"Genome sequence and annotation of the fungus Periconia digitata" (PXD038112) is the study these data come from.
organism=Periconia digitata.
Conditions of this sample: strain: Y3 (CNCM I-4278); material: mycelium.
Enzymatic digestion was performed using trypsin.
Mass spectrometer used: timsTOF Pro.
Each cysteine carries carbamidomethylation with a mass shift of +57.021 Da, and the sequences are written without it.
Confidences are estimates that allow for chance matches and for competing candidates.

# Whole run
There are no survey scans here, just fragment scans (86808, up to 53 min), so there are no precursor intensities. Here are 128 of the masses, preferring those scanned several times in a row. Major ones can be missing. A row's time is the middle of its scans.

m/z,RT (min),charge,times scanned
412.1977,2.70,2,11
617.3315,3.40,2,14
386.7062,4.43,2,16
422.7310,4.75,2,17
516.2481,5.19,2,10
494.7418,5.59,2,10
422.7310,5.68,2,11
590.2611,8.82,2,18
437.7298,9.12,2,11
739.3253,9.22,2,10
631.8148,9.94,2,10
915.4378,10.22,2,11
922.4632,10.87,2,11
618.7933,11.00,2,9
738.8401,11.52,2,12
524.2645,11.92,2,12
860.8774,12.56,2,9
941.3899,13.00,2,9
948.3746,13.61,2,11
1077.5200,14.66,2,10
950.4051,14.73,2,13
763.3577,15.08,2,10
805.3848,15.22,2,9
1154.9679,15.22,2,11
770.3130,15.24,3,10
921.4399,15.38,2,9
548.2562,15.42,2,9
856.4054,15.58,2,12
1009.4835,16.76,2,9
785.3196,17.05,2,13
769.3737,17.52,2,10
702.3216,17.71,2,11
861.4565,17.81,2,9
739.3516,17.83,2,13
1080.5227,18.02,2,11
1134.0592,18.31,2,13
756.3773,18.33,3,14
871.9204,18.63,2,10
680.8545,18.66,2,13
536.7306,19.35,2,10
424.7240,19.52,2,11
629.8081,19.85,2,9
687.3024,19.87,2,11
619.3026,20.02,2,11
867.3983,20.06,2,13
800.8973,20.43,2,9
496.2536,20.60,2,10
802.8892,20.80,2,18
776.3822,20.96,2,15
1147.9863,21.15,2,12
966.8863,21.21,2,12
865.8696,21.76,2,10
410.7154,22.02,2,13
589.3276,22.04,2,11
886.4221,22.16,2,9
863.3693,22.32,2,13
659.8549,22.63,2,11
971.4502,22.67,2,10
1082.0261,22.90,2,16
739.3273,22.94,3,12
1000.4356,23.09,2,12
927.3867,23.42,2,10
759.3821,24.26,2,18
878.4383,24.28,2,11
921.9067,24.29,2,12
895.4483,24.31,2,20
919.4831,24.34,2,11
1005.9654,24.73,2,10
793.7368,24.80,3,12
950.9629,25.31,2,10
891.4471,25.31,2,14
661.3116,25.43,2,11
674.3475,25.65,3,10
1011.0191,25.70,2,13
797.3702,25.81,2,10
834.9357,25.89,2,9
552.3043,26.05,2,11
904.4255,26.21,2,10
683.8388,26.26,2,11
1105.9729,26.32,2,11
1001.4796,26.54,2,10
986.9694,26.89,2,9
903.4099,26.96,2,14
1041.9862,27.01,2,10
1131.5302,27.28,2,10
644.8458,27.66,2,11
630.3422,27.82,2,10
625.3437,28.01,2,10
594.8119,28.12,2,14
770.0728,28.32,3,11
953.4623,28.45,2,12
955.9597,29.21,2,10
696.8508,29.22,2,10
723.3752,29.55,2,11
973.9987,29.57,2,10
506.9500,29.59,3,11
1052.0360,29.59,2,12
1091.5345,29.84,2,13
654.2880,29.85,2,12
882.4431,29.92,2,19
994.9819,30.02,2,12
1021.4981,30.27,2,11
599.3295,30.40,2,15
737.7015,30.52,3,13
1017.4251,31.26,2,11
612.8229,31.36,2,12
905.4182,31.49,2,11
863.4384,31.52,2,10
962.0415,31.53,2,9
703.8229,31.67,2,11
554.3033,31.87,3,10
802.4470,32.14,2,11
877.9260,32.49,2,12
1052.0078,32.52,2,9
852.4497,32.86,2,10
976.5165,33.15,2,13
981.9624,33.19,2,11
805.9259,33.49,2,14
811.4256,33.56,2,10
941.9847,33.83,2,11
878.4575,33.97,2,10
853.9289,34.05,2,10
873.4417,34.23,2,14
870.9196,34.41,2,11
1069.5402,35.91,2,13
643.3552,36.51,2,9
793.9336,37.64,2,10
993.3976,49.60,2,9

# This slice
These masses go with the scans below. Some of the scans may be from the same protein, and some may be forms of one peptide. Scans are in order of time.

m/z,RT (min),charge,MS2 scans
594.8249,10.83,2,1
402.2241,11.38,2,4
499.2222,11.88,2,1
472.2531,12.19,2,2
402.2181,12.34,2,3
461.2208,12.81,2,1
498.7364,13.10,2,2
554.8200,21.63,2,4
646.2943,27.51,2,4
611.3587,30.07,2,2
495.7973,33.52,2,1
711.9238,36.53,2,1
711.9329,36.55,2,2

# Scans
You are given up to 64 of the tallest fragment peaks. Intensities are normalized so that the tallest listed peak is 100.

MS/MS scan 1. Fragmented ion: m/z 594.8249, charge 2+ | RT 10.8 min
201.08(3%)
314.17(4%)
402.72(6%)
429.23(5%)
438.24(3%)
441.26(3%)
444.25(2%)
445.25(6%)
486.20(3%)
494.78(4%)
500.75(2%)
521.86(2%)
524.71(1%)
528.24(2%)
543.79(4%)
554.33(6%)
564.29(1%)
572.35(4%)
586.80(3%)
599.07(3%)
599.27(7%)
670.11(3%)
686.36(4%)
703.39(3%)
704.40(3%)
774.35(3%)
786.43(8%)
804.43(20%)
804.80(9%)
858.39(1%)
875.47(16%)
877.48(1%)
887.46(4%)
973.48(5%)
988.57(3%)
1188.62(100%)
Putative peptide: AELATMKPTAR (confidence 0.99)
From: D-3-phosphoglycerate dehydrogenase (PDIGIT_LOCUS4657, A0A9W4U8E8)
Ions assigned:
m/z 314.17: b3
m/z 402.72: y7^2
m/z 429.23: y8-18^2
m/z 438.24: y8^2
m/z 444.25: y4
m/z 494.78: y9^2
m/z 554.33: y5-18
m/z 572.35: y5
m/z 599.27: b6-18
m/z 686.36: y6-17
m/z 703.39: y6
m/z 786.43: y7-18
m/z 804.43: y7
m/z 875.47: y8
m/z 988.57: y9

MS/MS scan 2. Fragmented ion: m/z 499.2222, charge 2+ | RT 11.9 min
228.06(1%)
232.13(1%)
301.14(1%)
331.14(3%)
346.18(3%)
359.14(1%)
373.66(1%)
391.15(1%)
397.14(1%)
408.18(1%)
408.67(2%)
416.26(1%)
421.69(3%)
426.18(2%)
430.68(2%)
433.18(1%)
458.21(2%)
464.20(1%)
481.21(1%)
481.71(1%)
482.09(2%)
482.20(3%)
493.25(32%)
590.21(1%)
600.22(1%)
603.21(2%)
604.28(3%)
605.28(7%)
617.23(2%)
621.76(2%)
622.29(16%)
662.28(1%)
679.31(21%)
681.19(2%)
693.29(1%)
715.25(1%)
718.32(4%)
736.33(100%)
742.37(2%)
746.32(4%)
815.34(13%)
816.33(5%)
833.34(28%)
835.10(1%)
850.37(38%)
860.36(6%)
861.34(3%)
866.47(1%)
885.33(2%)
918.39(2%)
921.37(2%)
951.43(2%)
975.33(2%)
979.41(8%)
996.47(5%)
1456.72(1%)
Putative peptide: FNGGEFNGR (confidence 0.99)
From: Large ribosomal subunit protein eL14 domain-containing protein (PDIGIT_LOCUS1400, A0A9W4XH57)
Ions assigned:
m/z 346.18: y3
m/z 493.25: y4
m/z 604.28: y5-18
m/z 622.29: y5
m/z 662.28: y6-17
m/z 679.31: y6
m/z 718.32: y7-18
m/z 736.33: y7
m/z 833.34: y8-17
m/z 850.37: y8

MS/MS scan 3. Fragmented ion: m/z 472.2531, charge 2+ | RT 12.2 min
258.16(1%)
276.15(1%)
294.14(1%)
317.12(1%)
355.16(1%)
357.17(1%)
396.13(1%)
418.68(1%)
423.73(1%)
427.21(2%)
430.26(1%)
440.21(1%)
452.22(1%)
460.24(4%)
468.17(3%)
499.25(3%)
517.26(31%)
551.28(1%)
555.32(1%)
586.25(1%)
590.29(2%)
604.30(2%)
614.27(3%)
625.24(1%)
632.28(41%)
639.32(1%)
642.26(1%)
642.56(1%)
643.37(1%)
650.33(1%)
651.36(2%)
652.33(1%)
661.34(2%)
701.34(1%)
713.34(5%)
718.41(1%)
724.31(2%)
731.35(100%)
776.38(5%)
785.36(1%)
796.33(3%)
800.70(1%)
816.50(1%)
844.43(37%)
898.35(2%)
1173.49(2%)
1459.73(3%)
Putative peptide: VLVDGPSEK (confidence 0.99)
From: Large ribosomal subunit protein eL14 domain-containing protein (PDIGIT_LOCUS1400, A0A9W4XH57)
Ions assigned:
m/z 276.15: y2
m/z 357.17: y7-18^2
m/z 460.24: y4
m/z 499.25: y5-18
m/z 517.26: y5
m/z 614.27: y6-18
m/z 632.28: y6
m/z 713.34: y7-18
m/z 731.35: y7
m/z 844.43: y8

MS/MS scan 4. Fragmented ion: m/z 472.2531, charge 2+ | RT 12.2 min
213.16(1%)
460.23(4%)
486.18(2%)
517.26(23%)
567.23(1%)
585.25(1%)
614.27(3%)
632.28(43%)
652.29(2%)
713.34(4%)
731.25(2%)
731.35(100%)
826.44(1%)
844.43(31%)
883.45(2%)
Same precursor as scan 3 and at about the same time. The peaks in common include that scan's y4, y5, y6, y7 and y8.
Putative peptide: VLVDGPSEK (confidence 0.99)
From: Large ribosomal subunit protein eL14 domain-containing protein (PDIGIT_LOCUS1400, A0A9W4XH57)
Ions assigned:
m/z 213.16: b2
m/z 460.23: y4
m/z 517.26: y5
m/z 614.27: y6-18
m/z 632.28: y6
m/z 713.34: y7-18
m/z 731.35: y7
m/z 844.43: y8

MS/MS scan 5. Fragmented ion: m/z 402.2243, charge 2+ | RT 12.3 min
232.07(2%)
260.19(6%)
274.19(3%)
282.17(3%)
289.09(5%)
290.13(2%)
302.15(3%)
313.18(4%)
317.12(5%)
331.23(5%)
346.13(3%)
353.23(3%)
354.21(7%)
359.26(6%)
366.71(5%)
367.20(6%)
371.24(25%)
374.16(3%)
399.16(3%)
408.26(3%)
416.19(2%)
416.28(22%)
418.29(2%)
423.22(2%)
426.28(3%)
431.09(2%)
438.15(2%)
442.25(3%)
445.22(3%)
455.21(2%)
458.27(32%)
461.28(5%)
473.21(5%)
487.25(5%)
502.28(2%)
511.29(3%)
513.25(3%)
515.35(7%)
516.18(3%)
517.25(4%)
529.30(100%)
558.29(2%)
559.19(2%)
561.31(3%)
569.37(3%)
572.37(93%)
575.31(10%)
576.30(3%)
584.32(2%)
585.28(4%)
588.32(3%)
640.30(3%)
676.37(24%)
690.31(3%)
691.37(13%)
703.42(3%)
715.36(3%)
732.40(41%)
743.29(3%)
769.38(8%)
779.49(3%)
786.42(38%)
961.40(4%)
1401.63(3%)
Putative peptide: ACGVGVLK (confidence 0.99)
From: Large ribosomal subunit protein eL14 domain-containing protein (PDIGIT_LOCUS1400, A0A9W4XH57)
Ions assigned:
m/z 232.07: b2
m/z 260.19: y2
m/z 289.09: b3
m/z 317.12: internal CGV
m/z 359.26: y3
m/z 366.71: y7^2
m/z 416.28: y4
m/z 515.35: y5
m/z 572.37: y6
m/z 715.36: y7-17
m/z 732.40: y7

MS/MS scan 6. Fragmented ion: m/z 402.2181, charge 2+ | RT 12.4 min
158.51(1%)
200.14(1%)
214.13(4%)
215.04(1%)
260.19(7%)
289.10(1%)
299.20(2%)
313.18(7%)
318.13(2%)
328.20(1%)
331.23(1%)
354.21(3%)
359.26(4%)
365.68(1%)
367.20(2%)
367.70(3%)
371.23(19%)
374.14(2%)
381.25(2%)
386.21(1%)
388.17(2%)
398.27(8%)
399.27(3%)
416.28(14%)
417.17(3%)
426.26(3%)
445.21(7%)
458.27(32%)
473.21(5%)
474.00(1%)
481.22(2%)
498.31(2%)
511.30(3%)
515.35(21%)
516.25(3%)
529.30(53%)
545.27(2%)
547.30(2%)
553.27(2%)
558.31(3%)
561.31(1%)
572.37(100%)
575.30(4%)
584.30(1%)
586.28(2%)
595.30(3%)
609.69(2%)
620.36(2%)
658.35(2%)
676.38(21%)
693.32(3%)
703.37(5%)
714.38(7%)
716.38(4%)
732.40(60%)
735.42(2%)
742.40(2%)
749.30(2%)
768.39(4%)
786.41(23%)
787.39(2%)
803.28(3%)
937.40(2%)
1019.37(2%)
The same precursor as scan 5 and at about the same time. The peaks in common include scan 5's b3, y2, y3, y4, y5, y6 and y7.
Putative peptide: ACGVGVLK (confidence 0.99)
From: Large ribosomal subunit protein eL14 domain-containing protein (PDIGIT_LOCUS1400, A0A9W4XH57)
Ions assigned:
m/z 200.14: y4-17^2
m/z 260.19: y2
m/z 289.10: b3
m/z 313.18: internal GVGV
m/z 359.26: y3
m/z 388.17: b4
m/z 398.27: y4-18
m/z 416.28: y4
m/z 515.35: y5
m/z 572.37: y6
m/z 732.40: y7

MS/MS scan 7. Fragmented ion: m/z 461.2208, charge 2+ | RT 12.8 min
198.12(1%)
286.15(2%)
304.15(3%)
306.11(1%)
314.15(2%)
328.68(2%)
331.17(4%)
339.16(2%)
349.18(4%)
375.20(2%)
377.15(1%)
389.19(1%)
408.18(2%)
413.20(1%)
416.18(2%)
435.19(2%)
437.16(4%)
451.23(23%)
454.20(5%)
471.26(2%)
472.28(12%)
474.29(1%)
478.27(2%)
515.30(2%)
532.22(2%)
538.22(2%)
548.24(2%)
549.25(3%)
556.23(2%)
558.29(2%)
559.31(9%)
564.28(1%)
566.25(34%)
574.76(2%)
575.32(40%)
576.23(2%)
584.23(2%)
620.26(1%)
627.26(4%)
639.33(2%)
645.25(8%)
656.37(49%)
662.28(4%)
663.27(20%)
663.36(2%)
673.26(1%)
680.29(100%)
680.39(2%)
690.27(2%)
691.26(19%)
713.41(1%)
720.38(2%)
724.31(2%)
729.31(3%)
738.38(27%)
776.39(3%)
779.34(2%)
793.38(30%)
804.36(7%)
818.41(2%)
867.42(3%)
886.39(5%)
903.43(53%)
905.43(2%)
Putative peptide: QLNDFER (confidence 0.80); alternatively other (confidence 0.20)
From: Large ribosomal subunit protein eL14 domain-containing protein (PDIGIT_LOCUS1400, A0A9W4XH57), if the peptide is right
Ions assigned:
m/z 286.15: y2-18
m/z 339.16: b3-17
m/z 451.23: y3
m/z 454.20: b4-17
m/z 548.24: y4-18
m/z 566.25: y4
m/z 662.28: y5-18
m/z 663.27: y5-17
m/z 680.29: y5
m/z 729.31: b6-18
m/z 793.38: y6

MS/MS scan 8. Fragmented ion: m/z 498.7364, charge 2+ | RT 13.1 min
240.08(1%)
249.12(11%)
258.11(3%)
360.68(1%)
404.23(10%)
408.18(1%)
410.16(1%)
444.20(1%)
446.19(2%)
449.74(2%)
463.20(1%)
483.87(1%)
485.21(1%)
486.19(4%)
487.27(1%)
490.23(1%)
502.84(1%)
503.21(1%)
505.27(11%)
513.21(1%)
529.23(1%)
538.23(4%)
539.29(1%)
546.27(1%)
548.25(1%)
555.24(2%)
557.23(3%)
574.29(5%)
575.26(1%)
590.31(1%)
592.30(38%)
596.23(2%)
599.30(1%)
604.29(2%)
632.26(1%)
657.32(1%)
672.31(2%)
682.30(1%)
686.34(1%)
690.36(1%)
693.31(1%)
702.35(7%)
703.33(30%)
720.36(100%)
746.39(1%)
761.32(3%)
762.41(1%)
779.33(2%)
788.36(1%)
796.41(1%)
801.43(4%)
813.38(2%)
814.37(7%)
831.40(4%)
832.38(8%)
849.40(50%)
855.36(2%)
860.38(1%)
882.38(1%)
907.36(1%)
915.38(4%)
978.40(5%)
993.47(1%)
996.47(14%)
Putative peptide: FEQSTWAK (confidence 0.99)
From: Large ribosomal subunit protein eL14 domain-containing protein (PDIGIT_LOCUS1400, A0A9W4XH57)
Ions assigned:
m/z 249.12: a2
m/z 360.68: y6^2
m/z 404.23: y3
m/z 490.23: parent-17^2
m/z 505.27: y4
m/z 574.29: y5-18
m/z 592.30: y5
m/z 702.35: y6-18
m/z 703.33: y6-17
m/z 720.36: y6
m/z 761.32: b6-18
m/z 779.33: b6
m/z 831.40: y7-18
m/z 832.38: y7-17
m/z 849.40: y7
m/z 996.47: parent

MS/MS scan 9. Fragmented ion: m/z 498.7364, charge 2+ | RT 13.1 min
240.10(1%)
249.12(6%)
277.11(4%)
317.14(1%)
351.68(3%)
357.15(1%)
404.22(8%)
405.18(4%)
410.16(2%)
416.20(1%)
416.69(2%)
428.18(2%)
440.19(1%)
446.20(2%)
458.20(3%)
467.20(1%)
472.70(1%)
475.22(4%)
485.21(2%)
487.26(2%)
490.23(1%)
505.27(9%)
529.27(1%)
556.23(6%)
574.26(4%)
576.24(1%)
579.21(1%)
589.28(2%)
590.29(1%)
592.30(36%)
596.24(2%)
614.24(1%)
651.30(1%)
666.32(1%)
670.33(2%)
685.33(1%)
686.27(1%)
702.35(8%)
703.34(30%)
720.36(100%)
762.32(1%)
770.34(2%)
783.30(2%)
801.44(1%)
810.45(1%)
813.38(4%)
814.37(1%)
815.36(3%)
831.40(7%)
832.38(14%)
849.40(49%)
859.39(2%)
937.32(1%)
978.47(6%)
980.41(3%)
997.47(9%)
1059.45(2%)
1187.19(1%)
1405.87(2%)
Same precursor as scan 8 and at about the same time. Recurring here: scan 8's y3, y4, y5, y6 and y7.
Putative peptide: FEQSTWAK (confidence 0.99)
From: Large ribosomal subunit protein eL14 domain-containing protein (PDIGIT_LOCUS1400, A0A9W4XH57)
Ions assigned:
m/z 249.12: a2
m/z 277.11: b2
m/z 317.14: internal QST
m/z 351.68: y6-18^2
m/z 404.22: y3
m/z 405.18: b3
m/z 416.20: y7-18^2
m/z 416.69: y7-17^2
m/z 446.20: internal STWA
m/z 487.26: y4-18
m/z 490.23: parent-17^2
m/z 505.27: y4
m/z 592.30: y5
m/z 702.35: y6-18
m/z 703.34: y6-17
m/z 720.36: y6
m/z 831.40: y7-18
m/z 832.38: y7-17
m/z 849.40: y7

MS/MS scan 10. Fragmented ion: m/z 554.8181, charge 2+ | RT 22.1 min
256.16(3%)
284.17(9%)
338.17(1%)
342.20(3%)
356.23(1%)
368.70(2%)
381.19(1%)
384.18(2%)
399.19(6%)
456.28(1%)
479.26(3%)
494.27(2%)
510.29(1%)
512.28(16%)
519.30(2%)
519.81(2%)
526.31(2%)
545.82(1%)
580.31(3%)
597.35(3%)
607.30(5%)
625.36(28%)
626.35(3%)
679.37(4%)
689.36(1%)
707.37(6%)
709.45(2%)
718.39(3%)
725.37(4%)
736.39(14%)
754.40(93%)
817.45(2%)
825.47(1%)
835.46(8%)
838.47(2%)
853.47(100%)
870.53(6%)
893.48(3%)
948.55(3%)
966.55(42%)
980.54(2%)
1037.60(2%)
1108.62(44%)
Putative peptide: AAIVEIIDHK (confidence 0.99)
From: Large ribosomal subunit protein eL14 domain-containing protein (PDIGIT_LOCUS1400, A0A9W4XH57)
Ions assigned:
m/z 256.16: b3
m/z 284.17: y2
m/z 342.20: internal IVE
m/z 368.70: y6-18^2
m/z 381.19: y3-18
m/z 399.19: y3
m/z 479.26: internal IIDH
m/z 494.27: y4-18
m/z 510.29: y9-18^2
m/z 512.28: y4
m/z 519.30: y9^2
m/z 597.35: b6
m/z 625.36: y5
m/z 736.39: y6-18
m/z 754.40: y6
m/z 825.47: b8
m/z 835.46: y7-18
m/z 853.47: y7
m/z 948.55: y8-18
m/z 966.55: y8
m/z 1108.62: parent

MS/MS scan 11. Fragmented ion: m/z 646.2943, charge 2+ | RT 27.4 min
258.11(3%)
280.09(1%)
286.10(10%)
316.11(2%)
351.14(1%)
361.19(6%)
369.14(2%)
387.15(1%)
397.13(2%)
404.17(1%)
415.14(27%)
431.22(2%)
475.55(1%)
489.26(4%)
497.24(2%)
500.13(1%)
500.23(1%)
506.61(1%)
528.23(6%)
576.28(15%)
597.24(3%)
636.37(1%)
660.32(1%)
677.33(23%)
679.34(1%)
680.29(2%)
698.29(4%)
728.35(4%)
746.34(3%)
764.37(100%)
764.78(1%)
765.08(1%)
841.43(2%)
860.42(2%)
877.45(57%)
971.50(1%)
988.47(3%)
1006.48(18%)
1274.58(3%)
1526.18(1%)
Putative peptide: (ac)-GDAEISTSQWR (confidence 0.99)
From: Large ribosomal subunit protein eL14 domain-containing protein (PDIGIT_LOCUS1400, A0A9W4XH57)
Ions assigned:
m/z 258.11: a3
m/z 286.10: b3
m/z 316.11: internal DAE
m/z 361.19: y2
m/z 387.15: a4
m/z 397.13: b4-18
m/z 404.17: internal STSQ
m/z 415.14: b4
m/z 489.26: y3
m/z 500.23: a5
m/z 528.23: b5
m/z 576.28: y4
m/z 597.24: b6-18
m/z 677.33: y5
m/z 698.29: b7-18
m/z 746.34: y6-18
m/z 764.37: y6
m/z 860.42: y7-17
m/z 877.45: y7
m/z 988.47: y8-18
m/z 1006.48: y8

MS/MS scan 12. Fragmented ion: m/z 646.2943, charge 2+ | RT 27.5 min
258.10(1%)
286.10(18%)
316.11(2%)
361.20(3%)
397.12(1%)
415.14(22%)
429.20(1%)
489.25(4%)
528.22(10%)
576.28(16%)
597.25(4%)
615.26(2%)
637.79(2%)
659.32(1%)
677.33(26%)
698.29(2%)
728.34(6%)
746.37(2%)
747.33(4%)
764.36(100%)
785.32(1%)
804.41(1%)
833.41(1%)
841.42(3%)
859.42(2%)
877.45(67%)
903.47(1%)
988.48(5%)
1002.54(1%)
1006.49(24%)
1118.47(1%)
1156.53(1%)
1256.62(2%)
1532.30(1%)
Same precursor as scan 11 and at about the same time. Recurring here: that scan's b5, y2, y3, y4, y5, y6, y7 and y8.
Putative peptide: (ac)-GDAEISTSQWR (confidence 0.99)
From: Large ribosomal subunit protein eL14 domain-containing protein (PDIGIT_LOCUS1400, A0A9W4XH57)
Ions assigned:
m/z 258.10: a3
m/z 286.10: b3
m/z 316.11: internal DAE
m/z 361.20: y2
m/z 397.12: b4-18
m/z 415.14: b4
m/z 429.20: internal DAEI
m/z 489.25: y3
m/z 528.22: b5
m/z 576.28: y4
m/z 597.25: b6-18
m/z 615.26: b6
m/z 659.32: y5-18
m/z 677.33: y5
m/z 698.29: b7-18
m/z 747.33: y6-17
m/z 764.36: y6
m/z 785.32: b8-18
m/z 859.42: y7-18
m/z 877.45: y7
m/z 988.48: y8-18
m/z 1006.49: y8

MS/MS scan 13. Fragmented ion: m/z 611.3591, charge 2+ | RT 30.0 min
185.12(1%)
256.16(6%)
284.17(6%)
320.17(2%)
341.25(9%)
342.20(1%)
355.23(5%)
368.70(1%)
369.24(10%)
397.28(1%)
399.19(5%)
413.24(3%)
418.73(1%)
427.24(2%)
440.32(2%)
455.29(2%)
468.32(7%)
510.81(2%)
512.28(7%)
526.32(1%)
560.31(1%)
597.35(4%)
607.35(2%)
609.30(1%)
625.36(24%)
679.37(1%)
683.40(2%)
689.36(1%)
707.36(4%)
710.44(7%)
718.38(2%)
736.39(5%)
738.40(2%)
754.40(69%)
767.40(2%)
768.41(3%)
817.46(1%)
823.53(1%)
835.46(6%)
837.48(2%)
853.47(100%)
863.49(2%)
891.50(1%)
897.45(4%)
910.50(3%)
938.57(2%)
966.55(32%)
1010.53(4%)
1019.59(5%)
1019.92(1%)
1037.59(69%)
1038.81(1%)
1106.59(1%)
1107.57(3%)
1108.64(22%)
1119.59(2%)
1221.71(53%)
Compared with scan 10, the neutral mass is about 113.08 Da heavier. Recurring here: scan 10's y2, y3, y4, y5, y6, y7 and y8. Moved by the same mass: that scan's b3 to 369.24 (b4 here), b6 to 710.44 (b7 here), b8 to 938.57 (b9 here).
Putative peptide: LAAIVEIIDHK (confidence 0.99)
From: Large ribosomal subunit protein eL14 domain-containing protein (PDIGIT_LOCUS1400, A0A9W4XH57)
Ions assigned:
m/z 185.12: b2
m/z 256.16: b3
m/z 284.17: y2
m/z 341.25: a4
m/z 342.20: internal IVE
m/z 355.23: internal AAIV
m/z 368.70: y6-18^2
m/z 369.24: b4
m/z 399.19: y3
m/z 413.24: internal AIVE
m/z 418.73: y7-17^2
m/z 427.24: y7^2
m/z 440.32: a5
m/z 468.32: b5
m/z 512.28: y4
m/z 597.35: b6
m/z 607.35: y5-18
m/z 625.36: y5
m/z 710.44: b7
m/z 736.39: y6-18
m/z 754.40: y6
m/z 823.53: b8
m/z 835.46: y7-18
m/z 853.47: y7
m/z 938.57: b9
m/z 966.55: y8
m/z 1019.59: y9-18
m/z 1037.59: y9
m/z 1108.64: y10
m/z 1221.71: parent

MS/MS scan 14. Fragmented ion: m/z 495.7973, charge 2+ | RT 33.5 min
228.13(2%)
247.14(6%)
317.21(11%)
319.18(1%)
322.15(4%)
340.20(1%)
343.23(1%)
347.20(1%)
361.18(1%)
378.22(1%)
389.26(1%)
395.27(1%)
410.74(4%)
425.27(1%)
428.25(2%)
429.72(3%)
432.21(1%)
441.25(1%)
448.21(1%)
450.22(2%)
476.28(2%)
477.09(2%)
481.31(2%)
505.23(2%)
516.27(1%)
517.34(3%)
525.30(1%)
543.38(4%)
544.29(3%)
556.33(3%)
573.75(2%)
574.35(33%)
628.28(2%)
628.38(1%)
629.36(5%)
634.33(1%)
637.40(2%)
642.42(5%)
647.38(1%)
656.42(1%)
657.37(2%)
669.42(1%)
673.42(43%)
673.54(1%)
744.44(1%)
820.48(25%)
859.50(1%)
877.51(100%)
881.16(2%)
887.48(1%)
Putative peptide: IGFVGSLLGK (confidence 0.99)
From: D-3-phosphoglycerate dehydrogenase (PDIGIT_LOCUS4657, A0A9W4U8E8)
Ions assigned:
m/z 247.14: internal FV
m/z 317.21: y3
m/z 410.74: y8^2
m/z 517.34: y5
m/z 556.33: y6-18
m/z 574.35: y6
m/z 673.42: y7
m/z 820.48: y8
m/z 859.50: y9-18
m/z 877.51: y9

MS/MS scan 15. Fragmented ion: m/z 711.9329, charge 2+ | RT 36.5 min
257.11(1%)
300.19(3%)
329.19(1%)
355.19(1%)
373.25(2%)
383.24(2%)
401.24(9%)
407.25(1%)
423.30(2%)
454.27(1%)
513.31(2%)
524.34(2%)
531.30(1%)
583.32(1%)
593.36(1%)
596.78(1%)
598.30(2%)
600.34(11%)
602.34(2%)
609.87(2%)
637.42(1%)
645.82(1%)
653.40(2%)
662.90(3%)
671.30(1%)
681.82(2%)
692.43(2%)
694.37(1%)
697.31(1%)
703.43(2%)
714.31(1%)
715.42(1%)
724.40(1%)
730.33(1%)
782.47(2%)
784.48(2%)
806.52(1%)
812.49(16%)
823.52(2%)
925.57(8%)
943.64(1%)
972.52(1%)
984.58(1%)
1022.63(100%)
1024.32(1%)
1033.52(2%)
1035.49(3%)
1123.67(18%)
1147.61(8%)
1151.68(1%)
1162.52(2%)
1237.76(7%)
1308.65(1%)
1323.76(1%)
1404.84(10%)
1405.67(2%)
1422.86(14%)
Putative peptide: VSLTPLVISQLPR (confidence 0.99)
From: Large ribosomal subunit protein eL14 domain-containing protein (PDIGIT_LOCUS1400, A0A9W4XH57)
Ions assigned:
m/z 300.19: b3
m/z 401.24: b4
m/z 423.30: internal PLVI
m/z 513.31: y4
m/z 583.32: y5-17
m/z 593.36: b6-18
m/z 600.34: y5
m/z 609.87: y11-18^2
m/z 653.40: y12-18^2
m/z 692.43: b7-18
m/z 703.43: parent-17^2
m/z 812.49: y7
m/z 823.52: b8
m/z 925.57: y8
m/z 1022.63: y9
m/z 1123.67: y10
m/z 1422.86: parent

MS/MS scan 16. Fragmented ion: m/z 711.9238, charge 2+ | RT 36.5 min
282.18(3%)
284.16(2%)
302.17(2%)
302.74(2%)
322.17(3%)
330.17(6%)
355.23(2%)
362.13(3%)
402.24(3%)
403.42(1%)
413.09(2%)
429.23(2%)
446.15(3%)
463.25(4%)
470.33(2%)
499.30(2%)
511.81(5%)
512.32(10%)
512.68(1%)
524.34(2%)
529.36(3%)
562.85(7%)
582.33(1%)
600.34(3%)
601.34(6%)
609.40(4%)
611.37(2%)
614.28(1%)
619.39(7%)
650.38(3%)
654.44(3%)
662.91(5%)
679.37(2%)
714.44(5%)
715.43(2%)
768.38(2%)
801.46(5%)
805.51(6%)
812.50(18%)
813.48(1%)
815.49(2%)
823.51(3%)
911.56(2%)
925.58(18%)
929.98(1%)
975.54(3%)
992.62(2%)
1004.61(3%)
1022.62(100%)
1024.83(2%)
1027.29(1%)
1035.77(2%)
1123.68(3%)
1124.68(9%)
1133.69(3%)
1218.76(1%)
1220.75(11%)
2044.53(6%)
Same precursor as scan 15 and at about the same time. The peaks in common include that scan's b8, y5, y7, y8, y9 and y10.
Putative peptide: VSLTPLVISQLPR (confidence 0.85); alternatively other (confidence 0.15)
From: Large ribosomal subunit protein eL14 domain-containing protein (PDIGIT_LOCUS1400, A0A9W4XH57)
Ions assigned:
m/z 282.18: b3-18
m/z 284.16: internal SLT-18
m/z 302.17: internal SLT
m/z 511.81: y9^2
m/z 582.33: y5-18
m/z 600.34: y5
m/z 611.37: b6
m/z 805.51: b8-18
m/z 812.50: y7
m/z 823.51: b8
m/z 925.58: y8
m/z 1004.61: y9-18
m/z 1022.62: y9
m/z 1123.68: y10
m/z 1133.69: b11-18
m/z 1218.76: y11-18

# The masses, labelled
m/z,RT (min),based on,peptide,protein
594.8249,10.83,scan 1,AELATMKPTAR,D-3-phosphoglycerate dehydrogenase (A0A9W4U8E8)
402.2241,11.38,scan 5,ACGVGVLK,Large ribosomal subunit protein eL14 domain-containing protein (A0A9W4XH57)
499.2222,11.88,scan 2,FNGGEFNGR,Large ribosomal subunit protein eL14 domain-containing protein (A0A9W4XH57)
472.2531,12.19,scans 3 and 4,VLVDGPSEK,Large ribosomal subunit protein eL14 domain-containing protein (A0A9W4XH57)
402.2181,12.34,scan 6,ACGVGVLK,Large ribosomal subunit protein eL14 domain-containing protein (A0A9W4XH57)
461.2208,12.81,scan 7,QLNDFER (uncertain),"Large ribosomal subunit protein eL14 domain-containing protein (A0A9W4XH57), if the peptide is right"
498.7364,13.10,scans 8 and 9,FEQSTWAK,Large ribosomal subunit protein eL14 domain-containing protein (A0A9W4XH57)
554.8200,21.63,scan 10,AAIVEIIDHK,Large ribosomal subunit protein eL14 domain-containing protein (A0A9W4XH57)
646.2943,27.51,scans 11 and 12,(ac)-GDAEISTSQWR,Large ribosomal subunit protein eL14 domain-containing protein (A0A9W4XH57)
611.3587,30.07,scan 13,LAAIVEIIDHK,Large ribosomal subunit protein eL14 domain-containing protein (A0A9W4XH57)
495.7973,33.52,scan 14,IGFVGSLLGK,D-3-phosphoglycerate dehydrogenase (A0A9W4U8E8)
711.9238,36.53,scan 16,VSLTPLVISQLPR,Large ribosomal subunit protein eL14 domain-containing protein (A0A9W4XH57)
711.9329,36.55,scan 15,VSLTPLVISQLPR,Large ribosomal subunit protein eL14 domain-containing protein (A0A9W4XH57)

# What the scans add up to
- Scans 1 and 14: 2 peptides of D-3-phosphoglycerate dehydrogenase (PDIGIT_LOCUS4657, A0A9W4U8E8). These scans cover residues 221-231 and 532-541 of its 609 residues.
- Scans 2, 3, 4, 5, 6, 8, 9, 10, 11, 12, 13, 15 and 16: 8 peptides of Large ribosomal subunit protein eL14 domain-containing protein (PDIGIT_LOCUS1400, A0A9W4XH57). These scans cover residues 2-12, 22-41, 43-51, 64-84 and 96-103 of its 144 residues. Scan 7 may belong here too.